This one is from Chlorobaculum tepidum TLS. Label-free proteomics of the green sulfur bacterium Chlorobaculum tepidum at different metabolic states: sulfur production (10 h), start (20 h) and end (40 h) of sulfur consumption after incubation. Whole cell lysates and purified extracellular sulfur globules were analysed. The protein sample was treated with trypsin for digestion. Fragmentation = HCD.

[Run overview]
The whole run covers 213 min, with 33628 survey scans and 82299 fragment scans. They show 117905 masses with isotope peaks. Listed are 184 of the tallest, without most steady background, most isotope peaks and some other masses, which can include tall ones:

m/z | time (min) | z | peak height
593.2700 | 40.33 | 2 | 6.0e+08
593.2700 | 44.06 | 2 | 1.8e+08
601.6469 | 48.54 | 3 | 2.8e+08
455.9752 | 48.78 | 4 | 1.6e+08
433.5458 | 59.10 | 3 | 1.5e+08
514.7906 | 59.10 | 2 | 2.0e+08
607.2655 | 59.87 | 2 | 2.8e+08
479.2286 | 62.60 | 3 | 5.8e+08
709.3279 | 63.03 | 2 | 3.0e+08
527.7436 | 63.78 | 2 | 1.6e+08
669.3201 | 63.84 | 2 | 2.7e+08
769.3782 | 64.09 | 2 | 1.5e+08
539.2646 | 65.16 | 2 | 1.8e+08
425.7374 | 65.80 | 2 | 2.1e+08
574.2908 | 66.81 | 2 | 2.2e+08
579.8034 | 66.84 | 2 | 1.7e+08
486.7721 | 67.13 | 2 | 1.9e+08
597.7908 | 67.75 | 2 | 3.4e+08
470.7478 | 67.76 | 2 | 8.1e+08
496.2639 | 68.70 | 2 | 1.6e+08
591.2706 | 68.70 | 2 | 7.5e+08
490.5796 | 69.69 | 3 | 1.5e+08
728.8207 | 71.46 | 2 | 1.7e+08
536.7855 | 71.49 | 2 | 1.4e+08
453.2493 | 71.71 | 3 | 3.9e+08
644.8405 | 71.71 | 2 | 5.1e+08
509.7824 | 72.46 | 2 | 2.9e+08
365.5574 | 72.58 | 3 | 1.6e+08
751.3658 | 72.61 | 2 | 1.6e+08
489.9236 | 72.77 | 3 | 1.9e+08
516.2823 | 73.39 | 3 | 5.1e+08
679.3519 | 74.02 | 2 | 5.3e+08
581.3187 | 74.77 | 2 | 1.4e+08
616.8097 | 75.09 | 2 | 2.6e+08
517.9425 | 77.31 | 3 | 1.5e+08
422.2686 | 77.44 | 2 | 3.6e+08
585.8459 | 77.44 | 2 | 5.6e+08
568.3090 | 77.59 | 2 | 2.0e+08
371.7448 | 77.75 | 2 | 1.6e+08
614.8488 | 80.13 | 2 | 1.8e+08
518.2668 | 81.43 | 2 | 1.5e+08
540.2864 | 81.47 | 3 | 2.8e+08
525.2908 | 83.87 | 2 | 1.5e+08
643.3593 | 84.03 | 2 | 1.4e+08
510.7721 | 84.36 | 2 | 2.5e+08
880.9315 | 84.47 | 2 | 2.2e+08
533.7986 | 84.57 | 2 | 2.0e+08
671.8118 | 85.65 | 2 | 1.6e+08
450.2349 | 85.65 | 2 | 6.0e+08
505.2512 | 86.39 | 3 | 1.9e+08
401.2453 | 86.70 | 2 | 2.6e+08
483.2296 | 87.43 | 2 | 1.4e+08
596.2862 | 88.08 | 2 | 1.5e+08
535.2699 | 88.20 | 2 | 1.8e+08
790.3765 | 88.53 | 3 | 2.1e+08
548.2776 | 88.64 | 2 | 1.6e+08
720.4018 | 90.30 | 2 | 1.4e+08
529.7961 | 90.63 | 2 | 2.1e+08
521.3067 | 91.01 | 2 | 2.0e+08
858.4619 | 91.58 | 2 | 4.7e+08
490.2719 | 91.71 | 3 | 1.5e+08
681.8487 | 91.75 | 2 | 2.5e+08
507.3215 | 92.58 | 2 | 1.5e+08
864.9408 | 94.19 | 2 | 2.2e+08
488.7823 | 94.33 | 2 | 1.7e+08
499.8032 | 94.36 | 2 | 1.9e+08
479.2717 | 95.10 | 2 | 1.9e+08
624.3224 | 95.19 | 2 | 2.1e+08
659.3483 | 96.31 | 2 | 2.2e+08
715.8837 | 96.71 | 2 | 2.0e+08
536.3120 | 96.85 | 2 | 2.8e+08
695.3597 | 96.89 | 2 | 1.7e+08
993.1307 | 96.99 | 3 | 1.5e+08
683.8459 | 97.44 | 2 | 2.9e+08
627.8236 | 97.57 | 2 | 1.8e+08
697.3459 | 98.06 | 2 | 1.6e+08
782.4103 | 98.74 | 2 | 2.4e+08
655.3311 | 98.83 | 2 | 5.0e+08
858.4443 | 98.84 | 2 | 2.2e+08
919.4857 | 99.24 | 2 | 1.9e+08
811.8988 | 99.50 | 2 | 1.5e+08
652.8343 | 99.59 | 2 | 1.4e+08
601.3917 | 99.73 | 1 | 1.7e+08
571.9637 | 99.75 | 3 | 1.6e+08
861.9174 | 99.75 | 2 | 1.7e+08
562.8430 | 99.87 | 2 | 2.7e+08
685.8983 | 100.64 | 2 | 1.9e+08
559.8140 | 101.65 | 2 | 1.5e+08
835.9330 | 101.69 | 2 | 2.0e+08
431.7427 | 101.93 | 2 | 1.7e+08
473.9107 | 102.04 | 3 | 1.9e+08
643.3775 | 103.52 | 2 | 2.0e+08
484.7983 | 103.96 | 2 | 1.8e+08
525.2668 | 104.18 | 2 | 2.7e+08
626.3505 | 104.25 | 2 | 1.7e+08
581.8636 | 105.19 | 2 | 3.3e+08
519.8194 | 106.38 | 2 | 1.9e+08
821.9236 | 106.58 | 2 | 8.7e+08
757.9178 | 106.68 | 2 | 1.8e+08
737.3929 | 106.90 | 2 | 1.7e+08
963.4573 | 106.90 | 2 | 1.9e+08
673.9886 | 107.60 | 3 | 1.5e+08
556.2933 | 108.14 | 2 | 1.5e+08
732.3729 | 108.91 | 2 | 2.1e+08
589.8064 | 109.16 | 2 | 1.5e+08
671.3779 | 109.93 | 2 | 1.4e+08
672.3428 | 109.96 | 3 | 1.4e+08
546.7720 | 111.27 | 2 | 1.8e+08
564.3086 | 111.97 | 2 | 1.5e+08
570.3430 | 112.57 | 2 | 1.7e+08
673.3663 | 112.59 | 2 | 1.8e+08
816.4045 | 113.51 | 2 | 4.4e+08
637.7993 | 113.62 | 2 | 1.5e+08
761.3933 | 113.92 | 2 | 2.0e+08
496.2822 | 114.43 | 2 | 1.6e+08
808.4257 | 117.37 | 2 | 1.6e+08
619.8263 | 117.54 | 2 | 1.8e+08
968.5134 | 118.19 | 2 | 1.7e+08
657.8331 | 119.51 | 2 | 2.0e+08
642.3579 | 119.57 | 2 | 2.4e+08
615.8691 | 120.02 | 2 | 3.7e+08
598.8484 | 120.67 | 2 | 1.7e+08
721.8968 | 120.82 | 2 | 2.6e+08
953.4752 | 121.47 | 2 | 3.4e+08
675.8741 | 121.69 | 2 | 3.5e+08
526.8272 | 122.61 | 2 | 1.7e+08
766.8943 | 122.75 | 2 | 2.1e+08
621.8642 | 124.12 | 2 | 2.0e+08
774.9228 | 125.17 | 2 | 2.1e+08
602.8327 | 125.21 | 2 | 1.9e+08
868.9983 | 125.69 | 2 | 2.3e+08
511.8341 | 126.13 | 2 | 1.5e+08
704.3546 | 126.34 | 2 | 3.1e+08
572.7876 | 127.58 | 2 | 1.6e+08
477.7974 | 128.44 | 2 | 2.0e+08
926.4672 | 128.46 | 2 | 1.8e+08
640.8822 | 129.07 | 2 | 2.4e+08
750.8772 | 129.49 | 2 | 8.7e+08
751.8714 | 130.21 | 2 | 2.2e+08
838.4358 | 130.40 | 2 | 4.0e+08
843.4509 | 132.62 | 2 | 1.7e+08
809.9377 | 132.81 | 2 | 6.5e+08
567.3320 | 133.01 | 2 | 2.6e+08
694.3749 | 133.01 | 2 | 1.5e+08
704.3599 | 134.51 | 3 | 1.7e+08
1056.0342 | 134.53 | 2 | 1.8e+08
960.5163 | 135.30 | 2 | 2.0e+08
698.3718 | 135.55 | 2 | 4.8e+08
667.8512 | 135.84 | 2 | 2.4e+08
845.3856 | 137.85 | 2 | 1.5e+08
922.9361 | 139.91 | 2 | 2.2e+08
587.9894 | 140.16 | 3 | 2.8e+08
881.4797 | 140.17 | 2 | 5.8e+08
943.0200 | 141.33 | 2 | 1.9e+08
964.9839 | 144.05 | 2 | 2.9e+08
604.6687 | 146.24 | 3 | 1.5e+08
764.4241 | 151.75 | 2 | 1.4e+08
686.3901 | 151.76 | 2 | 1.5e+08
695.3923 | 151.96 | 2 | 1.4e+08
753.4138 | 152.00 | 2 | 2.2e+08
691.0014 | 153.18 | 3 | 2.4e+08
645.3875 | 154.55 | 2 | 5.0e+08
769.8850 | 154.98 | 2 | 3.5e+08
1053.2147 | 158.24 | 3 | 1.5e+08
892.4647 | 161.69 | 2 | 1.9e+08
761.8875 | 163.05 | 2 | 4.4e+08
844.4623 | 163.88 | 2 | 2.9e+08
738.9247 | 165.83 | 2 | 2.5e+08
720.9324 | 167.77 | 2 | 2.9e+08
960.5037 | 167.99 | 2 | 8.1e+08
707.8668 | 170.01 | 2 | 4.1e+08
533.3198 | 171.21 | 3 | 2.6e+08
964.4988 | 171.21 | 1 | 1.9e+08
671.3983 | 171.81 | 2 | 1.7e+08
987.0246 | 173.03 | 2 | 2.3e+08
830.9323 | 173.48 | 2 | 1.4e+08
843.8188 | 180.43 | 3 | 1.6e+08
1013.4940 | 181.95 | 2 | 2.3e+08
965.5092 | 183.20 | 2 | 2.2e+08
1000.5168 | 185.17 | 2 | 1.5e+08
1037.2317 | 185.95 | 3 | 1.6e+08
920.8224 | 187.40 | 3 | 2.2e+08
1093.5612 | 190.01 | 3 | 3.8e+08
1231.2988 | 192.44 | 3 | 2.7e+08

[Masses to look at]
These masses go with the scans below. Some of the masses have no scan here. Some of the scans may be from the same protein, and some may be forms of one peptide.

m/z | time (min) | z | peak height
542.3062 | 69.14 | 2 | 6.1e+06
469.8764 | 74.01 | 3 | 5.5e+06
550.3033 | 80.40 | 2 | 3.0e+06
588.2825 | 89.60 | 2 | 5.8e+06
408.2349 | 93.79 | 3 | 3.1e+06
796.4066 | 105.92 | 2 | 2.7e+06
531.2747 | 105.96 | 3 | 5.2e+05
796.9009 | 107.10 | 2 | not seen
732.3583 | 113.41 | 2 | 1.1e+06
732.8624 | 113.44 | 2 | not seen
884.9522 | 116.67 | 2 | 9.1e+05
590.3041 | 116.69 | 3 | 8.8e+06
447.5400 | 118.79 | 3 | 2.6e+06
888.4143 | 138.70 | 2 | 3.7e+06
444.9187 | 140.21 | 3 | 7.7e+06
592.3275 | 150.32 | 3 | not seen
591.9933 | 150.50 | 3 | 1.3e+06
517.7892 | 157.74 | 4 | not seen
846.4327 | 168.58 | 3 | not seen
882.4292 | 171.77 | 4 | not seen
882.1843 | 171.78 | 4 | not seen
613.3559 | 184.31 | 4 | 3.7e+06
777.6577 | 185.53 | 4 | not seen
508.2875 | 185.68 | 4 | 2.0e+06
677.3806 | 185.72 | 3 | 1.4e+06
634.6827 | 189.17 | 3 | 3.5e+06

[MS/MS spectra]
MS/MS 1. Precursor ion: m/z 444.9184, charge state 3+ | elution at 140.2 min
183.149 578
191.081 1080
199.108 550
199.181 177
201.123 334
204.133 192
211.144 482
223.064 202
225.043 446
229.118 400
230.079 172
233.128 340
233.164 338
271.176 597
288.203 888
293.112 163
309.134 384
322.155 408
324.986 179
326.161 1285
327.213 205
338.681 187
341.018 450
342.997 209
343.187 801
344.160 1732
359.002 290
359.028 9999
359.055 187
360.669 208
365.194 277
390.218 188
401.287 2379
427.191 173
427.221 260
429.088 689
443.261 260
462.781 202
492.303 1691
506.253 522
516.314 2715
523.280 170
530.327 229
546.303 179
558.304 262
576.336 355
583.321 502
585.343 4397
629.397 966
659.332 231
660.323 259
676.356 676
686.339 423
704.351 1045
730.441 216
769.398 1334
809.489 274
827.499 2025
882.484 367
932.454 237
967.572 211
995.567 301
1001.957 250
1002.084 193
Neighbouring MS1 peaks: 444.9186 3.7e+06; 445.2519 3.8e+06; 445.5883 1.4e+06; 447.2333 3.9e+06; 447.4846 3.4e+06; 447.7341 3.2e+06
Top hit: YWRPTIDLLR
Reliability: high, 99%
From: Proline iminopeptidase, putative (CT0177, Q8KFZ3)
Explained peaks: 288.203 (y(2)), 401.287 (y(3)), 516.314 (y(4)), 629.397 (y(5)), 730.441 (y(6)), 827.499 (y(7)), 492.303 (y(8)^2), 585.343 (y(9)^2), 506.253 (b(3)), 704.351 (b(5)), 932.454 (b(7)), 523.280 (b(8)^2), 271.176 (y(2)-NH3), 809.489 (y(7)-H2O), 576.336 (y(9)-H2O^2), 686.339 (b(5)-H2O), 322.155 (a(2)), 676.356 (a(5)), 199.108 (internal PT), 201.123 (internal ID-CO), 229.118 (internal ID), 343.187 (internal WR), 427.221 (internal PTID)

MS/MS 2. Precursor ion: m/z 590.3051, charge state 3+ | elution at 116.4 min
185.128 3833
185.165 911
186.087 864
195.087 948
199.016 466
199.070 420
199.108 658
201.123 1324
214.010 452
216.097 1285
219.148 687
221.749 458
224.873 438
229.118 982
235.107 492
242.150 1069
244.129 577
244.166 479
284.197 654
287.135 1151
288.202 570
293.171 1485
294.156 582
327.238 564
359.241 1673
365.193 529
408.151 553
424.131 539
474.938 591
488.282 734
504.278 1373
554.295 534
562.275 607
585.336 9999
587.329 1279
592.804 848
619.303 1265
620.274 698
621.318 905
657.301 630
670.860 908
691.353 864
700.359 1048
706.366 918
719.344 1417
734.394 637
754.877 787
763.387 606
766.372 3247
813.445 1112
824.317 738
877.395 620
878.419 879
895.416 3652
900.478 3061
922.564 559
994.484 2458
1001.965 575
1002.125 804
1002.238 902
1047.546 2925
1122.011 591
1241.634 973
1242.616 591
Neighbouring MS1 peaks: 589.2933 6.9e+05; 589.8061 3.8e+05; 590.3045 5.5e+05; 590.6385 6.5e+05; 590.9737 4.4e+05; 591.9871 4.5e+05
Top hit: AATNAVGHFSIDPEALR
Reliability: high, 99%
From: Proline iminopeptidase, putative (CT0177, Q8KFZ3)
Explained peaks: 288.202 (y(2)), 359.241 (y(3)), 488.282 (y(4)), 585.336 (y(5)), 293.171 (y(5)^2), 700.359 (y(6)), 813.445 (y(7)), 900.478 (y(8)), 1047.546 (y(9)), 592.804 (y(10)^2), 1241.634 (y(11)), 621.318 (y(11)^2), 670.860 (y(12)^2), 706.366 (y(13)^2), 763.387 (y(14)^2), 244.129 (b(3)), 754.877 (y(14)-NH3^2), 287.135 (internal ATN), 294.156 (internal VGH), 365.193 (internal AVGH)
Further peaks fit a co-eluting peptide: ALVEFDESIR (2+), giving 185.128 (b(2)), 284.197 (b(3)), 504.278 (y(4)), 619.303 (y(5)), 766.372 (y(6)), 895.416 (y(7)), 994.484 (y(8))

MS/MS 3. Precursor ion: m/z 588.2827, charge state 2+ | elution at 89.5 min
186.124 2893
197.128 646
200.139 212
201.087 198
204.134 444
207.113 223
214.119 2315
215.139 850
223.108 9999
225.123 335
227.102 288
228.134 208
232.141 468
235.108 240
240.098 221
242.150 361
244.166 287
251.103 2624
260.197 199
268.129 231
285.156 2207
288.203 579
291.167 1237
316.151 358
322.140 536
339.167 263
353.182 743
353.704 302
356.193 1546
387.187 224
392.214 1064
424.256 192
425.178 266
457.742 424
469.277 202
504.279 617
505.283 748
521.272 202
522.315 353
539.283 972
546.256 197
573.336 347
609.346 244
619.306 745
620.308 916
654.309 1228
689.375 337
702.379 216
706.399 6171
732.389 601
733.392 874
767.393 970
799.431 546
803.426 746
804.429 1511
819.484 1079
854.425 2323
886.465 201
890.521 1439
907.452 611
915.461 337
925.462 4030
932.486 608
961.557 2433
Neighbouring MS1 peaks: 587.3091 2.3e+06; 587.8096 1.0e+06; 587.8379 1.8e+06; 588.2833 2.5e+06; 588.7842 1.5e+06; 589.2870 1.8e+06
Top hit: SYASLDFTSGK
Reliability: high, 99%
From: Oxidoreductase, Gfo/Idh/MocA family (CT0991, Q8KDQ4)
Explained peaks: 204.134 (y(2)), 291.167 (y(3)), 392.214 (y(4)), 539.283 (y(5)), 654.309 (y(6)), 767.393 (y(7)), 854.425 (y(8)), 925.462 (y(9)), 251.103 (b(2)), 322.140 (b(3)), 186.124 (y(2)-H2O), 521.272 (y(5)-H2O), 907.452 (y(9)-H2O), 223.108 (a(2)), 207.113 (internal YA-CO), 235.108 (internal YA), 316.151 (internal SLD), 387.187 (internal ASLD)
Further peaks fit a co-eluting peptide: ELQALDSEIR (2+), giving 288.203 (y(2)), 504.279 (y(4)), 619.306 (y(5)), 732.389 (y(6)), 803.426 (y(7))

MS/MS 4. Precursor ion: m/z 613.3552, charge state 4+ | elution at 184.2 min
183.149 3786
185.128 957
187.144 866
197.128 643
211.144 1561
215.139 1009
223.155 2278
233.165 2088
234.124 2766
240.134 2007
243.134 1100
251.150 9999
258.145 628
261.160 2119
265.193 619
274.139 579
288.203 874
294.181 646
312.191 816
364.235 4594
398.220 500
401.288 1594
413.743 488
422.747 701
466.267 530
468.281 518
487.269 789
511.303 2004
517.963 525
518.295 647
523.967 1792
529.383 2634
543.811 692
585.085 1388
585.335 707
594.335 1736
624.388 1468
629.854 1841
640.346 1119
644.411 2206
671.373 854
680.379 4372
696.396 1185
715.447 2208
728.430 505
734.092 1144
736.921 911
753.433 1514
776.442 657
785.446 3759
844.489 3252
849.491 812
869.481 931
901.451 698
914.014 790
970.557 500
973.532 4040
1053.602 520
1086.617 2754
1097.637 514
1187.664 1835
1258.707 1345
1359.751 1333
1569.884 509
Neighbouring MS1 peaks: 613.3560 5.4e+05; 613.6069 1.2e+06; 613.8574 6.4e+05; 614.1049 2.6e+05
Top hit: LHLFIEKPITATLEEADKLIR
Reliability: high, 99%
From: Oxidoreductase, Gfo/Idh/MocA family (CT0991, Q8KDQ4)
Explained peaks: 288.203 (y(2)), 401.288 (y(3)), 529.383 (y(4)), 265.193 (y(4)^2), 644.411 (y(5)), 715.447 (y(6)), 844.489 (y(7)), 422.747 (y(7)^2), 973.532 (y(8)), 487.269 (y(8)^2), 1086.617 (y(9)), 543.811 (y(9)^2), 1187.664 (y(10)), 594.335 (y(10)^2), 1258.707 (y(11)), 629.854 (y(11)^2), 1359.751 (y(12)), 680.379 (y(12)^2), 736.921 (y(13)^2), 1569.884 (y(14)), 785.446 (y(14)^2), 523.967 (y(14)^3), 849.491 (y(15)^2), 914.014 (y(16)^2), 970.557 (y(17)^2), 696.396 (y(18)^3), 734.092 (y(19)^3), 585.085 (y(20)^4), 251.150 (b(2)), 364.235 (b(3)), 511.303 (b(4)), 624.388 (b(5)), 753.433 (b(6)), 413.743 (y(7)-H2O^2), 585.335 (y(10)-H2O^2), 671.373 (y(12)-H2O^2), 776.442 (y(14)-H2O^2), 223.155 (a(2)), 183.149 (internal PI-CO), 187.144 (internal IT-CO), 197.128 (internal IT-H2O), 211.144 (internal PI), 215.139 (internal IT), 233.165 (internal LF-CO), 240.134 (internal EK-H2O), 243.134 (internal IE), 258.145 (internal EK), 261.160 (internal LF), 274.139 (internal TAT), 294.181 (internal PIT-H2O), 312.191 (internal PIT), 398.220 (internal HLF), 468.281 (internal IEKP), 518.295 (internal FIEK)

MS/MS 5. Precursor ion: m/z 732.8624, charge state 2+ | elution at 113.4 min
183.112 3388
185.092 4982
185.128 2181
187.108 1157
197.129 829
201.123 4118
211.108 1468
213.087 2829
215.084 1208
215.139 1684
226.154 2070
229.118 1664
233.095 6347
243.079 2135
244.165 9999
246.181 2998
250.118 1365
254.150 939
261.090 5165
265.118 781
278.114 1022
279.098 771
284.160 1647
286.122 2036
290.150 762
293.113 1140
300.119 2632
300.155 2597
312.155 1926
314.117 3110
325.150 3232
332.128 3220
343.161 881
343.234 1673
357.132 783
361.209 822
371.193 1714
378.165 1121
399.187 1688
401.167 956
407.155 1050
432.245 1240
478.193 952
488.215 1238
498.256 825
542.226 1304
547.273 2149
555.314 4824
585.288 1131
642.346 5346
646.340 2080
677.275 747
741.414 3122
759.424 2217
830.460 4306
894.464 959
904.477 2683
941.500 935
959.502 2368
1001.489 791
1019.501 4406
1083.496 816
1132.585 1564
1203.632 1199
Top hit: EMALDYVSPDVPK as its M+1 isotope
Reliability: high, 99%
From: Oxidoreductase, Gfo/Idh/MocA family (CT0991, Q8KDQ4)
Explained peaks: 244.165 (y(2)), 343.234 (y(3)), 555.314 (y(5)), 642.346 (y(6)), 741.414 (y(7)), 904.477 (y(8)), 1019.501 (y(9)), 1132.585 (y(10)), 1203.632 (y(11)), 261.090 (b(2)), 332.128 (b(3)), 226.154 (y(2)-H2O), 1001.489 (y(9)-H2O), 243.079 (b(2)-H2O), 314.117 (b(3)-H2O), 542.226 (b(5)-H2O), 233.095 (a(2)), 185.092 (internal SP), 185.128 (internal AL), 187.108 (internal VS), 197.129 (internal VP), 201.123 (internal LD-CO), 213.087 (internal PD), 229.118 (internal LD), 279.098 (internal DY), 284.160 (internal VSP), 300.119 (internal SPD), 300.155 (internal ALD), 312.155 (internal PDV), 378.165 (internal DYV), 399.187 (internal VSPD)

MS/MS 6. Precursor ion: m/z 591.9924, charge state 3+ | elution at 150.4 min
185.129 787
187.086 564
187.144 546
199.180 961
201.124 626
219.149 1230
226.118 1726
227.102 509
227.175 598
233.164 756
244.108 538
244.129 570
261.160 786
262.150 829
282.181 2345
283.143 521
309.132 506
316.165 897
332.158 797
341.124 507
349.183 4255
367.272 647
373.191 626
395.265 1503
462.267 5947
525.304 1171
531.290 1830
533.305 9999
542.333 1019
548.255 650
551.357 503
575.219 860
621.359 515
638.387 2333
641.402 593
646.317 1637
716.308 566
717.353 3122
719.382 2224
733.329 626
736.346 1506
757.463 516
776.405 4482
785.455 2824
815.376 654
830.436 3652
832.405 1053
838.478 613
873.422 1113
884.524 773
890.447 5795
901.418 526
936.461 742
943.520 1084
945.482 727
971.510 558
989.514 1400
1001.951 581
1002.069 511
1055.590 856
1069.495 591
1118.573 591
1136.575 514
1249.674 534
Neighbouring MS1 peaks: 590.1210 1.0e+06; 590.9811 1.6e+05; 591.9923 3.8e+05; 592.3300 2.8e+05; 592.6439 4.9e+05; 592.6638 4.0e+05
Top hit: DKPAILFVNGWAISSR
Reliability: high, 99%
From: Proline iminopeptidase, putative (CT0177, Q8KFZ3)
Explained peaks: 262.150 (y(2)), 349.183 (y(3)), 462.267 (y(4)), 533.305 (y(5)), 719.382 (y(6)), 776.405 (y(7)), 890.447 (y(8)), 989.514 (y(9)), 1136.575 (y(10)), 1249.674 (y(11)), 244.129 (b(2)), 525.304 (b(5)), 638.387 (b(6)), 785.455 (b(7)), 884.524 (b(8)), 1055.590 (b(10)), 332.158 (y(3)-NH3), 873.422 (y(8)-NH3), 971.510 (y(9)-H2O), 1118.573 (y(10)-H2O), 226.118 (b(2)-H2O), 227.102 (b(2)-NH3), 621.359 (b(6)-NH3), 757.463 (a(7)), 185.129 (internal AI), 199.180 (internal IL-CO), 201.124 (internal IS), 227.175 (internal IL), 233.164 (internal LF-CO), 244.108 (internal GW), 261.160 (internal LF), 282.181 (internal PAI), 395.265 (internal PAIL), 542.333 (internal PAILF), 641.402 (internal PAILFV)

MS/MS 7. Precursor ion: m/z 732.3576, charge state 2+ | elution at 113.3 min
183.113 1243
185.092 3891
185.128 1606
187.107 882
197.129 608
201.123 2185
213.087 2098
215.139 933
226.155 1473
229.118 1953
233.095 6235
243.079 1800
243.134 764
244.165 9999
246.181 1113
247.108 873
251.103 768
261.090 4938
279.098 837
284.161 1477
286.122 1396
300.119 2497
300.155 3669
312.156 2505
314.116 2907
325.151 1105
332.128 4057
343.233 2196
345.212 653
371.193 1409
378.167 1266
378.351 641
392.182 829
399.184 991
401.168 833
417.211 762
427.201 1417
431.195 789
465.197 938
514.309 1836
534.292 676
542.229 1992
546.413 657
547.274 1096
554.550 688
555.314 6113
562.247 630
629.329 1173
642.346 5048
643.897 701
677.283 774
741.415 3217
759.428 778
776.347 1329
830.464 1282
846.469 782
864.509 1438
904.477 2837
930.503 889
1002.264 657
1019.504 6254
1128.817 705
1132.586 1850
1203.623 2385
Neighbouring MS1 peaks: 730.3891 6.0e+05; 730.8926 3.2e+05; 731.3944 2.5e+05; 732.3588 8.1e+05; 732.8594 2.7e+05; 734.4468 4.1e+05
Top hit: EMALDYVSPDVPK
Reliability: high, 99%
From: Oxidoreductase, Gfo/Idh/MocA family (CT0991, Q8KDQ4)
Explained peaks: 244.165 (y(2)), 343.233 (y(3)), 555.314 (y(5)), 642.346 (y(6)), 741.415 (y(7)), 904.477 (y(8)), 1019.504 (y(9)), 1132.586 (y(10)), 1203.623 (y(11)), 261.090 (b(2)), 332.128 (b(3)), 226.155 (y(2)-H2O), 243.079 (b(2)-H2O), 314.116 (b(3)-H2O), 427.201 (b(4)-H2O), 542.229 (b(5)-H2O), 233.095 (a(2)), 185.092 (internal SP), 185.128 (internal AL), 187.107 (internal VS), 197.129 (internal VP), 201.123 (internal LD-CO), 213.087 (internal PD), 229.118 (internal LD), 251.103 (internal DY-CO), 279.098 (internal DY), 284.161 (internal VSP), 300.119 (internal SPD), 300.155 (internal ALD), 312.156 (internal PDV), 378.167 (internal DYV), 392.182 (internal LDY), 399.184 (internal VSPD), 431.195 (internal MALD), 465.197 (internal DYVS)

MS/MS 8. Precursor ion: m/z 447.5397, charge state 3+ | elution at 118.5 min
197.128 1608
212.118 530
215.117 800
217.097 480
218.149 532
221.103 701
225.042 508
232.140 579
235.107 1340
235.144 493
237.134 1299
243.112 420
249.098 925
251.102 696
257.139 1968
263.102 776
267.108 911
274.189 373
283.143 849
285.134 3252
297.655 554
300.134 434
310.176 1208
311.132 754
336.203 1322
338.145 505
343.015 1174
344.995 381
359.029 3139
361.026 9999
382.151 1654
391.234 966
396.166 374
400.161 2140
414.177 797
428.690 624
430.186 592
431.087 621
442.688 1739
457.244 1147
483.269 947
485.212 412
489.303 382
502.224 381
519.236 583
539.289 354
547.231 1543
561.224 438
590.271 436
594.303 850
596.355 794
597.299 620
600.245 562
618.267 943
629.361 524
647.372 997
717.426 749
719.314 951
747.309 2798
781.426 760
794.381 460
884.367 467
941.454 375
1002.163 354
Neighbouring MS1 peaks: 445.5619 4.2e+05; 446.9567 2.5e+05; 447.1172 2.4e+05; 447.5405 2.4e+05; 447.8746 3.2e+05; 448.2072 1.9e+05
Top hit: HFDFAEHFYK
Reliability: high, 99%
From: Proline iminopeptidase, putative (CT0177, Q8KFZ3)
Explained peaks: 310.176 (y(2)), 457.244 (y(3)), 594.303 (y(4)), 297.655 (y(4)^2), 794.381 (y(6)), 941.454 (y(7)), 285.134 (b(2)), 400.161 (b(3)), 547.231 (b(4)), 618.267 (b(5)), 747.309 (b(6)), 884.367 (b(7)), 442.688 (b(7)^2), 382.151 (b(3)-H2O), 257.139 (a(2)), 519.236 (a(4)), 590.271 (a(5)), 719.314 (a(6)), 338.145 (internal AEH), 396.166 (internal EHF-H2O), 414.177 (internal EHF), 485.212 (internal FAEH)

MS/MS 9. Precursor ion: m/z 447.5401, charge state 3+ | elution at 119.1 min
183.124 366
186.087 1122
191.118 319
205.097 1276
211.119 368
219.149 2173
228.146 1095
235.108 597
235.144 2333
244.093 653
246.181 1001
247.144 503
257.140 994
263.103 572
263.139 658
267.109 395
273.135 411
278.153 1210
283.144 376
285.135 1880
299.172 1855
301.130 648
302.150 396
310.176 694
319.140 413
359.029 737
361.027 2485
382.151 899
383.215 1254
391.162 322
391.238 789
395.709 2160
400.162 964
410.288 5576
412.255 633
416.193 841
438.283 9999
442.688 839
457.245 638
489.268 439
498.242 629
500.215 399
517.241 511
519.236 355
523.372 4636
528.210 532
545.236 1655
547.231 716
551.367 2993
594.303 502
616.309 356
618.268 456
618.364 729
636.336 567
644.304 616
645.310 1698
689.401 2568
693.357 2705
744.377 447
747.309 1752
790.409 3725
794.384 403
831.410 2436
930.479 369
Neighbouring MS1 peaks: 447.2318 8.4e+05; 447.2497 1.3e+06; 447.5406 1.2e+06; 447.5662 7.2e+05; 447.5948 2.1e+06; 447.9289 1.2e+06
Same precursor as scan 8. Recurring here: scan 8's b(4), b(5), b(6), b(7)^2, y(2), y(3), y(4) and y(6).
Top hit: HFDFAEHFYK
Reliability: fairly high, 90%
From: Proline iminopeptidase, putative (CT0177, Q8KFZ3)
Explained peaks: 310.176 (y(2)), 457.245 (y(3)), 594.303 (y(4)), 794.384 (y(6)), 285.135 (b(2)), 400.162 (b(3)), 547.231 (b(4)), 618.268 (b(5)), 747.309 (b(6)), 442.688 (b(7)^2), 382.151 (b(3)-H2O), 257.140 (a(2)), 519.236 (a(4))
Further peaks fit a co-eluting peptide: FVYVSVFDAHR (3+), giving 247.144 (b(2)), 383.215 (y(3)), 498.242 (y(4)), 645.310 (y(5)), 744.377 (y(6)), 831.410 (y(7)), 930.479 (y(8))

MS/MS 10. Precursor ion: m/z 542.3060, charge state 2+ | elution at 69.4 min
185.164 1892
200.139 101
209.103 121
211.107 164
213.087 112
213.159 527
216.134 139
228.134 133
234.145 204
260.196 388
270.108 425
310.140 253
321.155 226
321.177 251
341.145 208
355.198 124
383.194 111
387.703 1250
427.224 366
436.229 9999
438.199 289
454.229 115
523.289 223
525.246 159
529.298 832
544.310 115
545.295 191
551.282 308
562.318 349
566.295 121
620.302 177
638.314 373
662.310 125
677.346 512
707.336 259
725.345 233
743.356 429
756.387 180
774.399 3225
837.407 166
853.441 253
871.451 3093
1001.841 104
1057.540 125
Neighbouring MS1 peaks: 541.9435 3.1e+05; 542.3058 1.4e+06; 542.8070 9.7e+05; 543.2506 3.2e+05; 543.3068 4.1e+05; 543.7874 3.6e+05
Top hit: LVPPDQLSSK
Reliability: high, 99%
From: Oxidoreductase, Gfo/Idh/MocA family (CT0991, Q8KDQ4)
Explained peaks: 234.145 (y(2)), 321.177 (y(3)), 562.318 (y(5)), 677.346 (y(6)), 774.399 (y(7)), 387.703 (y(7)^2), 871.451 (y(8)), 436.229 (y(8)^2), 213.159 (b(2)), 216.134 (y(2)-H2O), 544.310 (y(5)-H2O), 545.295 (y(5)-NH3), 756.387 (y(7)-H2O), 853.441 (y(8)-H2O), 427.224 (y(8)-H2O^2), 185.164 (a(2)), 213.087 (internal PD), 310.140 (internal PPD), 341.145 (internal PDQ), 438.199 (internal PPDQ), 454.229 (internal PDQL), 551.282 (internal PPDQL), 638.314 (internal PPDQLS)

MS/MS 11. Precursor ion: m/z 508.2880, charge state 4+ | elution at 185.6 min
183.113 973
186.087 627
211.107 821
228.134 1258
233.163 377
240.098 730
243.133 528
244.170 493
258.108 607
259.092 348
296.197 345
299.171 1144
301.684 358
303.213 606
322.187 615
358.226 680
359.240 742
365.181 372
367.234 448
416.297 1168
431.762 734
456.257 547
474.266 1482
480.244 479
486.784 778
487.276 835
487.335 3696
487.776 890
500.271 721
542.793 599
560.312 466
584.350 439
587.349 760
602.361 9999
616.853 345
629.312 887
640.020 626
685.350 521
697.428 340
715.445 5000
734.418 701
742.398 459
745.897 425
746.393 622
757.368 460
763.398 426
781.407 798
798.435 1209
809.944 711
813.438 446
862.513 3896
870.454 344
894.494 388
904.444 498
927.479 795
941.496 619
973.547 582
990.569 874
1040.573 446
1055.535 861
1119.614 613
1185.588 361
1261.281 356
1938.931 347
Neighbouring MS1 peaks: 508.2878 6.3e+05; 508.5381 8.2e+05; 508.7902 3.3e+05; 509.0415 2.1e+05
Top hit: INALKEELEQFIDAIRK
Reliability: high, 99%
From: Oxidoreductase, Gfo/Idh/MocA family (CT0991, Q8KDQ4)
Explained peaks: 303.213 (y(2)), 416.297 (y(3)), 487.335 (y(4)), 244.170 (y(4)^2), 602.361 (y(5)), 301.684 (y(5)^2), 715.445 (y(6)), 358.226 (y(6)^2), 862.513 (y(7)), 431.762 (y(7)^2), 990.569 (y(8)), 1119.614 (y(9)), 560.312 (y(9)^2), 616.853 (y(10)^2), 745.897 (y(12)^2), 809.944 (y(13)^2), 228.134 (b(2)), 299.171 (b(3)), 798.435 (b(7)), 584.350 (y(5)-H2O), 697.428 (y(6)-H2O), 973.547 (y(8)-NH3), 486.784 (y(8)-H2O^2), 487.276 (y(8)-NH3^2), 211.107 (b(2)-NH3), 781.407 (b(7)-NH3), 894.494 (b(8)-NH3), 763.398 (b(13)-H2O^2), 186.087 (internal NA), 240.098 (internal EQ-H2O), 243.133 (internal EL), 258.108 (internal EQ), 259.092 (internal EE), 456.257 (internal DAIR), 500.271 (internal LKEE), 487.776 (y(8)-NH3^2 M+1), 746.393 (y(12)^2 M+1)

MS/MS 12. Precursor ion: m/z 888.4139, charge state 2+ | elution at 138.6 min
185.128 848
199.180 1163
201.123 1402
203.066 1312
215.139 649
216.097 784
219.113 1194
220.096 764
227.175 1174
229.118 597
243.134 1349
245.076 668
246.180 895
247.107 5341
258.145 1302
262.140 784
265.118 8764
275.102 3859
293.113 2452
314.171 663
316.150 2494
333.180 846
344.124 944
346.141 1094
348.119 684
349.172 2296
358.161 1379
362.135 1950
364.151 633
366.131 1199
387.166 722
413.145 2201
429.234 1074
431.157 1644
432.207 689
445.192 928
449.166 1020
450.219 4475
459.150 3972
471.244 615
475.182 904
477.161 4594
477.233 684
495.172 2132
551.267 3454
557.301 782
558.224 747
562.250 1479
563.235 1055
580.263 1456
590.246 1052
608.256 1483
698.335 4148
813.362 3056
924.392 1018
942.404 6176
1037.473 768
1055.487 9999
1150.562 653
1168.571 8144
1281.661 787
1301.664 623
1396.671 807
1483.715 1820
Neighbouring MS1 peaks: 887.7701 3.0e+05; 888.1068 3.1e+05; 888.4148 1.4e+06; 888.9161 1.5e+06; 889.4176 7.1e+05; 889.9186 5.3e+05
Top hit: EYSDIIIEDFTTSDK
Reliability: high, 99%
From: Proline iminopeptidase, putative (CT0177, Q8KFZ3)
Explained peaks: 262.140 (y(2)), 349.172 (y(3)), 450.219 (y(4)), 551.267 (y(5)), 698.335 (y(6)), 813.362 (y(7)), 942.404 (y(8)), 1055.487 (y(9)), 1168.571 (y(10)), 1281.661 (y(11)), 1396.671 (y(12)), 1483.715 (y(13)), 293.113 (b(2)), 495.172 (b(4)), 608.256 (b(5)), 432.207 (y(4)-H2O), 924.392 (y(8)-H2O), 1037.473 (y(9)-H2O), 1150.562 (y(10)-H2O), 275.102 (b(2)-H2O), 362.135 (b(3)-H2O), 477.161 (b(4)-H2O), 590.246 (b(5)-H2O), 265.118 (a(2)), 580.263 (a(5)), 199.180 (internal II-CO), 201.123 (internal DI-CO), 203.066 (internal SD), 215.139 (internal IE-CO), 227.175 (internal II), 229.118 (internal DI), 243.134 (internal IE), 245.076 (internal ED), 316.150 (internal SDI), 346.141 (internal DFT-H2O), 348.119 (internal YSD-H2O), 358.161 (internal IED), 364.151 (internal DFT), 366.131 (internal YSD), 429.234 (internal SDII), 471.244 (internal IIED)

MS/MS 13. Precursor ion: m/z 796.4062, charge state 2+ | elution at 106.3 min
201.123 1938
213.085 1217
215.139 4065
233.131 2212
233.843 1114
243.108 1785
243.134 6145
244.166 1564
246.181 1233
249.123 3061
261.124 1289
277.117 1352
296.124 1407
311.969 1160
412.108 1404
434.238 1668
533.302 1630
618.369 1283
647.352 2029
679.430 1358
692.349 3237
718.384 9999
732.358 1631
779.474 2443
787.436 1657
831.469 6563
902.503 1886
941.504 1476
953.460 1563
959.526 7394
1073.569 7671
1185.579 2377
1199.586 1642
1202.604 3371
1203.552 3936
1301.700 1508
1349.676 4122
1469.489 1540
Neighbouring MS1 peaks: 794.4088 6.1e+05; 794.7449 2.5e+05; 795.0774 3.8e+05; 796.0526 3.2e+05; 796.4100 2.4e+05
Top hit: IEFENGAIANVTASR
Reliability: high, 99%
From: Oxidoreductase, Gfo/Idh/MocA family (CT0991, Q8KDQ4)
Explained peaks: 434.238 (y(4)), 533.302 (y(5)), 647.352 (y(6)), 718.384 (y(7)), 831.469 (y(8)), 902.503 (y(9)), 959.526 (y(10)), 1073.569 (y(11)), 1202.604 (y(12)), 1349.676 (y(13)), 243.134 (b(2)), 941.504 (y(10)-H2O), 1185.579 (y(12)-NH3), 215.139 (a(2)), 201.123 (internal VT), 243.108 (internal NGA), 249.123 (internal EF-CO), 277.117 (internal EF)

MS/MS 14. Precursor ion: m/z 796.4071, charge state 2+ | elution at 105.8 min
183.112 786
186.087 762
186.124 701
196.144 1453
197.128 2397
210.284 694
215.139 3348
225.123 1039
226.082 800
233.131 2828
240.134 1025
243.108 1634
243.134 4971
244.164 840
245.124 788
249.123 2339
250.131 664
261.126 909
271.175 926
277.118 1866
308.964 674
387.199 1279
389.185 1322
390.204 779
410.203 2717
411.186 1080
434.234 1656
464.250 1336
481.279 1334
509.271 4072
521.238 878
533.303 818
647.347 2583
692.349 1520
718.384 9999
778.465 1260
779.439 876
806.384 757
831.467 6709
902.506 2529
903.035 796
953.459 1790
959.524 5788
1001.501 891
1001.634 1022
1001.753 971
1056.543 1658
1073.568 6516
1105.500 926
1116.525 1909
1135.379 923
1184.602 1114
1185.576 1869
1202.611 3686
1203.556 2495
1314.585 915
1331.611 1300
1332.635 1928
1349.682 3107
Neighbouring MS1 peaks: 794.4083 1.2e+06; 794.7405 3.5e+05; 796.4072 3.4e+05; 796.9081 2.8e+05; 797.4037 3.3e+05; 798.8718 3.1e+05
The same precursor as scan 13. Shared peaks include that scan's y(6), y(7), y(8), y(9), y(10), y(11), y(12) and y(13).
Top hit: IEFENGAIANVTASR
Reliability: high, 99%
From: Oxidoreductase, Gfo/Idh/MocA family (CT0991, Q8KDQ4)
Explained peaks: 434.234 (y(4)), 533.303 (y(5)), 647.347 (y(6)), 718.384 (y(7)), 831.467 (y(8)), 902.506 (y(9)), 959.524 (y(10)), 1073.568 (y(11)), 1202.611 (y(12)), 1349.682 (y(13)), 243.134 (b(2)), 390.204 (b(3)), 245.124 (y(2)-NH3), 1056.543 (y(11)-NH3), 1184.602 (y(12)-H2O), 1185.576 (y(12)-NH3), 225.123 (b(2)-H2O), 215.139 (a(2)), 186.087 (internal AN), 243.108 (internal NGA), 249.123 (internal EF-CO), 277.118 (internal EF)

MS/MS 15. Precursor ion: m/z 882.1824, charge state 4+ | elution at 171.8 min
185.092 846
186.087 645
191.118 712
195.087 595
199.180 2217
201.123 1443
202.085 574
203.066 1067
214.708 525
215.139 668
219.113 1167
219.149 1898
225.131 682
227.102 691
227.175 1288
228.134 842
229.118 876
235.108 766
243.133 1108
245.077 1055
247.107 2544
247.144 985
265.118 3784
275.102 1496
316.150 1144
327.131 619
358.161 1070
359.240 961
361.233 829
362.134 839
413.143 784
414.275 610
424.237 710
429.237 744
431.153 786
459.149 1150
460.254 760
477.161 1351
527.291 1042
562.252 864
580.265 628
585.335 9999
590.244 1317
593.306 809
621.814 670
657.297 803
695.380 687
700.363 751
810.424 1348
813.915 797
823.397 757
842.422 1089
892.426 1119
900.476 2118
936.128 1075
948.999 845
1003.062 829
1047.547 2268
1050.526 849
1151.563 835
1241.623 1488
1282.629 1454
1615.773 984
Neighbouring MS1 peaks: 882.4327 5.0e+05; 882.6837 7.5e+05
Against scan 2, the neutral mass is about 1756.81 Da heavier. The peaks in common include that scan's y(3), y(5), y(6), y(8), y(9) and y(11).
Top hit: EYSDIIIEDFTTSDKAATNAVGHFSIDPEALR
Reliability: fairly high, 90%
From: Proline iminopeptidase, putative (CT0177, Q8KFZ3)
Explained peaks: 359.240 (y(3)), 585.335 (y(5)), 700.363 (y(6)), 900.476 (y(8)), 1047.547 (y(9)), 1241.623 (y(11)), 813.915 (y(15)^2), 948.999 (y(18)^2), 275.102 (b(2)-H2O), 362.134 (b(3)-H2O), 477.161 (b(4)-H2O), 590.244 (b(5)-H2O), 265.118 (a(2)), 228.134 (internal AVG), 316.150 (internal SDI), 358.161 (internal IED), 429.237 (internal SDII)

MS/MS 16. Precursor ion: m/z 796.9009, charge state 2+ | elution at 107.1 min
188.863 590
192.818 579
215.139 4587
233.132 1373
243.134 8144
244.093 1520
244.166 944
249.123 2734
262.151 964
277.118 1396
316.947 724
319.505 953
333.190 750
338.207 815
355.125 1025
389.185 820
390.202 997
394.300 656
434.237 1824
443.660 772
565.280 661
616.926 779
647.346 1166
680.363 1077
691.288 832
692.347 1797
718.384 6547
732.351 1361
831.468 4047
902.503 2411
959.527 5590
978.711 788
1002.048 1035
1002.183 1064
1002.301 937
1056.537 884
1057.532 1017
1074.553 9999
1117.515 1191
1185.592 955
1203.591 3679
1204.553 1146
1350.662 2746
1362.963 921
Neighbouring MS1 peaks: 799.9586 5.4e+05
Against scan 14, the neutral mass is about 0.99 Da heavier. Shared peaks include that scan's b(2), b(3), y(4), y(6), y(7), y(8), y(9) and y(10). Shifted by that mass: scan 14's y(11) to 1074.553, y(12) to 1203.591, y(13) to 1350.662.
Top hit: IEFEN[Deamidated]GAIANVTASR
Reliability: high, 99%
From: Oxidoreductase, Gfo/Idh/MocA family (CT0991, Q8KDQ4)
Explained peaks: 262.151 (y(2)), 333.190 (y(3)), 434.237 (y(4)), 647.346 (y(6)), 718.384 (y(7)), 831.468 (y(8)), 902.503 (y(9)), 959.527 (y(10)), 1074.553 (y(11)), 1203.591 (y(12)), 1350.662 (y(13)), 243.134 (b(2)), 390.202 (b(3)), 691.288 (b(6)), 1056.537 (y(11)-H2O), 1057.532 (y(11)-NH3), 1185.592 (y(12)-H2O), 215.139 (a(2)), 244.093 (internal N[Deamidated]GA), 249.123 (internal EF-CO), 277.118 (internal EF)

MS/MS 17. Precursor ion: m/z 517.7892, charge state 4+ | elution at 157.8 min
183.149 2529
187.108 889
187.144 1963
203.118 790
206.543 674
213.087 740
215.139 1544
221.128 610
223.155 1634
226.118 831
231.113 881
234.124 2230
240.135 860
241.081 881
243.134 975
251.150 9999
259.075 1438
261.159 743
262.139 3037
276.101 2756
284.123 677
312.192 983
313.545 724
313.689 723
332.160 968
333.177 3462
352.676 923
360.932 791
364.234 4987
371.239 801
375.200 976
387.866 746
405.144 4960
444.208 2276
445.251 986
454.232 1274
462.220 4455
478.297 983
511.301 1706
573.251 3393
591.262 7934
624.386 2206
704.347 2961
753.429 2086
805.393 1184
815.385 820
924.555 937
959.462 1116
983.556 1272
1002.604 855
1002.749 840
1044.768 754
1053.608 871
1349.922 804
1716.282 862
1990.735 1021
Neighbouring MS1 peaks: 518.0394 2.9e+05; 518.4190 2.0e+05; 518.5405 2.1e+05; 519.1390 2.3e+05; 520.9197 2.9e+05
Relative to scan 4, this peptide measures about 382.26 Da lighter. Shared peaks include that scan's b(2), b(3), b(4), b(5) and b(6). Moved by the same mass: scan 4's y(5) to 262.139 (y(2) here), y(6) to 333.177 (y(3) here), y(7) to 462.220 (y(4) here), y(8) to 591.262 (y(5) here), y(9) to 704.347 (y(6) here).
Top hit: LHLFIEKPITATLEEADK
Reliability: high, 99%
From: Oxidoreductase, Gfo/Idh/MocA family (CT0991, Q8KDQ4)
Explained peaks: 262.139 (y(2)), 333.177 (y(3)), 462.220 (y(4)), 591.262 (y(5)), 704.347 (y(6)), 352.676 (y(6)^2), 805.393 (y(7)), 251.150 (b(2)), 364.234 (b(3)), 511.301 (b(4)), 624.386 (b(5)), 753.429 (b(6)), 444.208 (y(4)-H2O), 573.251 (y(5)-H2O), 959.462 (y(9)-H2O), 223.155 (a(2)), 187.144 (internal IT-CO), 215.139 (internal IT), 243.134 (internal IE), 261.159 (internal LF), 312.192 (internal PIT)

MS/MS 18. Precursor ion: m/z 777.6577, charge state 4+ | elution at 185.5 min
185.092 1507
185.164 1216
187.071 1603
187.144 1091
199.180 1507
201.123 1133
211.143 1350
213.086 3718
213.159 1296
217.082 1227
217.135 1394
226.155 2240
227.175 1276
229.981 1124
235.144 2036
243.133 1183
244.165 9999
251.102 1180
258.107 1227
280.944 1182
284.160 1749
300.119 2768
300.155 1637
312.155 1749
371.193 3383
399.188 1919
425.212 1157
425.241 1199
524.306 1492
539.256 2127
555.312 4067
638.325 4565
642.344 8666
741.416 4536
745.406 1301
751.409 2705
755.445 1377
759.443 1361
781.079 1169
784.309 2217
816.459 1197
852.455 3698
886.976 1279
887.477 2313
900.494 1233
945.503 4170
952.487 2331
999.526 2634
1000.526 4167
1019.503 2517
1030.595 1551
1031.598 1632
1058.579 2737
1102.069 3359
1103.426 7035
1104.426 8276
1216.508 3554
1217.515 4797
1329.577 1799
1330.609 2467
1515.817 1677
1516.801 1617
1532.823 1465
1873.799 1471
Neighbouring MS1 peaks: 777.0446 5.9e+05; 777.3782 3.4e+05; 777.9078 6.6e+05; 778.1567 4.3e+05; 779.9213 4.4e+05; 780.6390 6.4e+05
Top hit: KILEQFGEIQESLKEMALDYVSPDVPK as its M+1 isotope
Reliability: high, 99%
From: Oxidoreductase, Gfo/Idh/MocA family (CT0991, Q8KDQ4)
Explained peaks: 244.165 (y(2)), 555.312 (y(5)), 642.344 (y(6)), 741.416 (y(7)), 1019.503 (y(9)), 759.443 (b(6)), 816.459 (b(7)), 945.503 (b(8)), 1058.579 (b(9)), 1515.817 (b(13)), 886.976 (b(15)^2), 952.487 (b(16)^2), 1102.069 (b(19)^2), 226.155 (y(2)-H2O), 1030.595 (a(9)), 284.160 (internal VSP), 300.119 (internal SPD), 300.155 (internal GEI), 312.155 (internal PDV), 371.193 (internal LEQ), 399.188 (internal VSPD), 887.477 (b(15)^2 M+1), 1031.598 (a(9) M+1)

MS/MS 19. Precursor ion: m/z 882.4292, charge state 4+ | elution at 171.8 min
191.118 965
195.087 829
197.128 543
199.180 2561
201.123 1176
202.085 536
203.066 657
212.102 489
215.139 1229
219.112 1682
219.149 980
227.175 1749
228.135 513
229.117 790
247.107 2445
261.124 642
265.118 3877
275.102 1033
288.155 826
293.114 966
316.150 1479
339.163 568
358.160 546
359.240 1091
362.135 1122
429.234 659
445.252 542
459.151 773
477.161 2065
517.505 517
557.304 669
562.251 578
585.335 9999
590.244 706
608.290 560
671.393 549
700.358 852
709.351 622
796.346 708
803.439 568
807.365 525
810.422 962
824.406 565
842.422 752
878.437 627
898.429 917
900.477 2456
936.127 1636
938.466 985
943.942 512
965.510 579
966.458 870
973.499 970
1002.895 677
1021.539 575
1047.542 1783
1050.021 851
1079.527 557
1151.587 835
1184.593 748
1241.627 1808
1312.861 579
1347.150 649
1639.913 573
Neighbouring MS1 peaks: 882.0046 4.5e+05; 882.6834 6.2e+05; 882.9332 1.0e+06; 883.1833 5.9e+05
Top hit: EYSDIIIEDFTTSDKAATNAVGHFSIDPEALR as its M+1 isotope
Reliability: medium, 65%
Not ruled out: EYSDIIIEDFTTSDKAATN[Deamidated]AVGHFSIDPEALR [very low, 15%]
A deamidated peptide is hard to tell from a heavier isotope of the unmodified one.
From: Proline iminopeptidase, putative (CT0177, Q8KFZ3), if the peptide is right
Explained peaks (top candidate): 359.240 (y(3)), 585.335 (y(5)), 700.358 (y(6)), 900.477 (y(8)), 1047.542 (y(9)), 1184.593 (y(10)), 1241.627 (y(11)), 1050.021 (y(20)^2), 973.499 (y(27)^3), 293.114 (b(2)), 275.102 (b(2)-H2O), 362.135 (b(3)-H2O), 477.161 (b(4)-H2O), 590.244 (b(5)-H2O), 265.118 (a(2)), 195.087 (internal GH), 199.180 (internal II-CO), 201.123 (internal SI), 203.066 (internal SD), 227.175 (internal II), 228.135 (internal AVG), 229.117 (internal DI), 316.150 (internal SDI), 358.160 (internal IED), 429.234 (internal SDII)

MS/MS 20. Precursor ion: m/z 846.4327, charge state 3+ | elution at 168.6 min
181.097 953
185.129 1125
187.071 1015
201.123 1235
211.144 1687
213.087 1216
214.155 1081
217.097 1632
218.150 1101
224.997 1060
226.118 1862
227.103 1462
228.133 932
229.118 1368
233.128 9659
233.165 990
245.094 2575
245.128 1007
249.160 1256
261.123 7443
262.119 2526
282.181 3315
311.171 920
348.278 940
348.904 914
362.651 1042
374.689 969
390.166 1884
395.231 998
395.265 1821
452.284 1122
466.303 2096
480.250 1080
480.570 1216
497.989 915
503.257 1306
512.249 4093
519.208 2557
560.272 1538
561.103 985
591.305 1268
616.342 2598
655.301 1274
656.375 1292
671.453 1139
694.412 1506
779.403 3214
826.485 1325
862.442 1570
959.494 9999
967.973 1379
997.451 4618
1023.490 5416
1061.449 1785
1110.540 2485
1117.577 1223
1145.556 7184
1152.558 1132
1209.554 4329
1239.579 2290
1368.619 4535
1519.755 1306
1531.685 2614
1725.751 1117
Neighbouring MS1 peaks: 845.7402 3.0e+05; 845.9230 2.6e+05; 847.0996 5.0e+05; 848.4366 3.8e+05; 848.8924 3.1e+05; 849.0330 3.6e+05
Top hit: FNPALLAVEPYIGEPM[Oxidation]YIQAER
Reliability: fairly high, 90%
From: Oxidoreductase, Gfo/Idh/MocA family (CT0991, Q8KDQ4)
Explained peaks: 503.257 (y(4)), 616.342 (y(5)), 779.403 (y(6)), 1023.490 (y(8)), 512.249 (y(8)^2), 1209.554 (y(10)), 262.119 (b(2)), 656.375 (b(6)), 826.485 (b(8)), 862.442 (y(7)-CH4SO), 959.494 (y(8)-CH4SO), 480.250 (y(8)-CH4SO^2), 1145.556 (y(10)-CH4SO), 245.094 (b(2)-NH3), 282.181 (internal PAL), 390.166 (internal EPY), 395.265 (internal PALL), 466.303 (internal PALLA), 560.272 (internal PYIGE)

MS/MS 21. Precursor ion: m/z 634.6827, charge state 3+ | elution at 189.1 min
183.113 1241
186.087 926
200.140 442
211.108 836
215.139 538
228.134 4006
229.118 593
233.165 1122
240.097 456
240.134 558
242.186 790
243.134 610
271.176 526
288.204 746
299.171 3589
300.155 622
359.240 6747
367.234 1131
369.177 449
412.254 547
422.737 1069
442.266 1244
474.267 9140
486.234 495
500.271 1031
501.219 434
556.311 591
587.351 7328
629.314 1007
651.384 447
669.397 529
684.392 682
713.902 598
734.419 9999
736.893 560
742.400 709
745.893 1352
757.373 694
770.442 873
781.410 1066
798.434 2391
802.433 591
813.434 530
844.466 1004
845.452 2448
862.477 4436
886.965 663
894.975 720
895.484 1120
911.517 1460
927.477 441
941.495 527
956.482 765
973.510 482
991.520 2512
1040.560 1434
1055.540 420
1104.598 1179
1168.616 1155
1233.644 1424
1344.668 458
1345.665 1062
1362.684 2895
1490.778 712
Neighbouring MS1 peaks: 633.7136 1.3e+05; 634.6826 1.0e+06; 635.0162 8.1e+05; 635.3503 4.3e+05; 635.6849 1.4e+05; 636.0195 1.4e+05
Compared with scan 11, this peptide measures about 128.10 Da lighter. Recurring here: that scan's b(2), b(3) and b(7). Shifted by that mass: scan 11's y(3) to 288.204 (y(2) here), y(4) to 359.240 (y(3) here), y(5) to 474.267 (y(4) here), y(6) to 587.351 (y(5) here), y(7) to 734.419 (y(6) here).
Top hit: INALKEELEQFIDAIR
Reliability: high, 99%
From: Oxidoreductase, Gfo/Idh/MocA family (CT0991, Q8KDQ4)
Explained peaks: 288.204 (y(2)), 359.240 (y(3)), 474.267 (y(4)), 587.351 (y(5)), 734.419 (y(6)), 862.477 (y(7)), 991.520 (y(8)), 1104.598 (y(9)), 1233.644 (y(10)), 1362.684 (y(11)), 1490.778 (y(12)), 745.893 (y(12)^2), 802.433 (y(13)^2), 894.975 (y(15)^2), 228.134 (b(2)), 299.171 (b(3)), 412.254 (b(4)), 669.397 (b(6)), 798.434 (b(7)), 911.517 (b(8)), 1040.560 (b(9)), 1168.616 (b(10)), 844.466 (y(7)-H2O), 845.452 (y(7)-NH3), 422.737 (y(7)-H2O^2), 973.510 (y(8)-H2O), 1344.668 (y(11)-H2O), 1345.665 (y(11)-NH3), 736.893 (y(12)-H2O^2), 211.108 (b(2)-NH3), 651.384 (b(6)-H2O), 781.410 (b(7)-NH3), 200.140 (a(2)), 271.176 (a(3)), 770.442 (a(7)), 186.087 (internal NA), 215.139 (internal EL-CO), 229.118 (internal ID), 242.186 (internal LK), 243.134 (internal EL), 300.155 (internal IDA), 442.266 (internal ALKE), 500.271 (internal LKEE), 501.219 (internal EELE), 895.484 (y(15)^2 M+1)

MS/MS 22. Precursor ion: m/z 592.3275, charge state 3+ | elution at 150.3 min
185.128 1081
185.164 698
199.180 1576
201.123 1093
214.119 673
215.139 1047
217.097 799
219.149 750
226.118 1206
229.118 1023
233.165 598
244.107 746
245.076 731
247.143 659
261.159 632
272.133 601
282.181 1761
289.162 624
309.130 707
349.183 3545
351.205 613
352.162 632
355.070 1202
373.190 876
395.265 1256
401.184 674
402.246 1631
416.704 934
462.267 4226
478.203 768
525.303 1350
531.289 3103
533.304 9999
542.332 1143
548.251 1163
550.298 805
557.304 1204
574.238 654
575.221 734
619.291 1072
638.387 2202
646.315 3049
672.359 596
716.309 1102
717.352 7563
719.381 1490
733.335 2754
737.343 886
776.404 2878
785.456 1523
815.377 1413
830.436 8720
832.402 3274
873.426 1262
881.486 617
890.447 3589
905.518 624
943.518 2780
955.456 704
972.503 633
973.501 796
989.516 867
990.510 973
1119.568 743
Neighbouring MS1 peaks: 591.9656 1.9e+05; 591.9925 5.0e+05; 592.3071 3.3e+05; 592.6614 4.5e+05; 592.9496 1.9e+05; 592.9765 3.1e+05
Top hit: DKPAILFVNGWAISSR as its M+1 isotope
Reliability: high, 99%
From: Proline iminopeptidase, putative (CT0177, Q8KFZ3)
Explained peaks: 349.183 (y(3)), 462.267 (y(4)), 533.304 (y(5)), 719.381 (y(6)), 776.404 (y(7)), 890.447 (y(8)), 989.516 (y(9)), 525.303 (b(5)), 638.387 (b(6)), 785.456 (b(7)), 873.426 (y(8)-NH3), 1119.568 (y(10)-NH3), 226.118 (b(2)-H2O), 282.181 (internal PAI), 395.265 (internal PAIL), 542.332 (internal PAILF)

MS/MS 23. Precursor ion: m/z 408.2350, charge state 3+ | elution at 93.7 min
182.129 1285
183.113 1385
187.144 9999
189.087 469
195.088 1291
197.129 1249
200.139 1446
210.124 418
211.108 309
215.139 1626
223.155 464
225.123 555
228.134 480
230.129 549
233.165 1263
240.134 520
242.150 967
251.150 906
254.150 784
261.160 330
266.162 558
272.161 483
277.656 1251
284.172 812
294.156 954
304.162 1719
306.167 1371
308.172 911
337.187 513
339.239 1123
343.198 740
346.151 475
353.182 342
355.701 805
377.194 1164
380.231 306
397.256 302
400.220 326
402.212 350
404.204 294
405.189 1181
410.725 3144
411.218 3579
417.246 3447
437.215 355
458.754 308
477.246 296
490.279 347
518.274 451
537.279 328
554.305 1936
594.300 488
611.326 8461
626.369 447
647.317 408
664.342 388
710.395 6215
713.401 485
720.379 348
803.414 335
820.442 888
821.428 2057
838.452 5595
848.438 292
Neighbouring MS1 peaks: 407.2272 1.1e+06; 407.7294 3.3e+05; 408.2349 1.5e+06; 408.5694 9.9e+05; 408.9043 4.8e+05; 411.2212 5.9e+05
Top hit: GLTIQVGHIER
Reliability: high, 99%
From: Oxidoreductase, Gfo/Idh/MocA family (CT0991, Q8KDQ4)
Explained peaks: 304.162 (y(2)), 417.246 (y(3)), 554.305 (y(4)), 277.656 (y(4)^2), 611.326 (y(5)), 306.167 (y(5)^2), 710.395 (y(6)), 355.701 (y(6)^2), 838.452 (y(7)), 272.161 (b(3)), 400.220 (y(3)-NH3), 537.279 (y(4)-NH3), 594.300 (y(5)-NH3), 820.442 (y(7)-H2O), 821.428 (y(7)-NH3), 410.725 (y(7)-H2O^2), 411.218 (y(7)-NH3^2), 254.150 (b(3)-H2O), 187.144 (internal LT-CO), 195.088 (internal GH), 197.129 (internal LT-H2O), 200.139 (internal QV-CO), 215.139 (internal LT), 223.155 (internal HI-CO), 228.134 (internal QV), 242.150 (internal IQ), 251.150 (internal HI), 294.156 (internal VGH), 308.172 (internal GHI), 343.198 (internal TIQ), 437.215 (internal GHIE)

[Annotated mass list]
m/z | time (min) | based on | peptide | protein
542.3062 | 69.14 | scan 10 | LVPPDQLSSK | Oxidoreductase, Gfo/Idh/MocA family (Q8KDQ4)
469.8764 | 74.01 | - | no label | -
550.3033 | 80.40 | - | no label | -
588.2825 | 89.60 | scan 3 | SYASLDFTSGK | Oxidoreductase, Gfo/Idh/MocA family (Q8KDQ4)
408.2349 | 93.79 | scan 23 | GLTIQVGHIER | Oxidoreductase, Gfo/Idh/MocA family (Q8KDQ4)
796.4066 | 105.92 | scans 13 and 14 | IEFENGAIANVTASR | Oxidoreductase, Gfo/Idh/MocA family (Q8KDQ4)
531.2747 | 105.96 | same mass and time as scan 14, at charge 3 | IEFENGAIANVTASR | Oxidoreductase, Gfo/Idh/MocA family (Q8KDQ4)
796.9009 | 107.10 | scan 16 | IEFEN[Deamidated]GAIANVTASR | Oxidoreductase, Gfo/Idh/MocA family (Q8KDQ4)
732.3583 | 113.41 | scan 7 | EMALDYVSPDVPK | Oxidoreductase, Gfo/Idh/MocA family (Q8KDQ4)
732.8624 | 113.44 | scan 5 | EMALDYVSPDVPK as its M+1 isotope | Oxidoreductase, Gfo/Idh/MocA family (Q8KDQ4)
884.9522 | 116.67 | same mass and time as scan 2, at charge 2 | AATNAVGHFSIDPEALR | Proline iminopeptidase, putative (Q8KFZ3)
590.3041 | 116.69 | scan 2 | AATNAVGHFSIDPEALR | Proline iminopeptidase, putative (Q8KFZ3)
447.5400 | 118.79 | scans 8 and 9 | HFDFAEHFYK | Proline iminopeptidase, putative (Q8KFZ3)
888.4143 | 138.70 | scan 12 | EYSDIIIEDFTTSDK | Proline iminopeptidase, putative (Q8KFZ3)
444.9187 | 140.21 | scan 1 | YWRPTIDLLR | Proline iminopeptidase, putative (Q8KFZ3)
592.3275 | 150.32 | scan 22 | DKPAILFVNGWAISSR as its M+1 isotope | Proline iminopeptidase, putative (Q8KFZ3)
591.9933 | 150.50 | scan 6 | DKPAILFVNGWAISSR | Proline iminopeptidase, putative (Q8KFZ3)
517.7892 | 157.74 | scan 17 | LHLFIEKPITATLEEADK | Oxidoreductase, Gfo/Idh/MocA family (Q8KDQ4)
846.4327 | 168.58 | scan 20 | FNPALLAVEPYIGEPM[Oxidation]YIQAER | Oxidoreductase, Gfo/Idh/MocA family (Q8KDQ4)
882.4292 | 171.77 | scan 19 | EYSDIIIEDFTTSDKAATNAVGHFSIDPEALR as its M+1 isotope (uncertain) | Proline iminopeptidase, putative (Q8KFZ3), if the peptide is right
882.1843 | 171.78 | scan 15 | EYSDIIIEDFTTSDKAATNAVGHFSIDPEALR | Proline iminopeptidase, putative (Q8KFZ3)
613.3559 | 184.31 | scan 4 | LHLFIEKPITATLEEADKLIR | Oxidoreductase, Gfo/Idh/MocA family (Q8KDQ4)
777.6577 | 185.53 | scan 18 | KILEQFGEIQESLKEMALDYVSPDVPK as its M+1 isotope | Oxidoreductase, Gfo/Idh/MocA family (Q8KDQ4)
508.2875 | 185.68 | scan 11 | INALKEELEQFIDAIRK | Oxidoreductase, Gfo/Idh/MocA family (Q8KDQ4)
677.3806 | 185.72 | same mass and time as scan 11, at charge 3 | INALKEELEQFIDAIRK | Oxidoreductase, Gfo/Idh/MocA family (Q8KDQ4)
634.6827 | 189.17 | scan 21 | INALKEELEQFIDAIR | Oxidoreductase, Gfo/Idh/MocA family (Q8KDQ4)

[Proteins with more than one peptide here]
- Scans 1, 2, 6, 8, 9, 12, 15 and 22: 6 peptides of Proline iminopeptidase, putative (CT0177, Q8KFZ3). These scans cover residues 25-50, 181-212 and 283-292 of its 307 residues. Scan 19 may belong here too.
- Scans 3, 4, 5, 7, 10, 11, 13, 14, 16, 17, 18, 20, 21 and 23: 11 peptides of Oxidoreductase, Gfo/Idh/MocA family (CT0991, Q8KDQ4). These scans cover residues 88-108, 114-146, 201-215, 233-243, 249-258 and 268-311 of its 344 residues.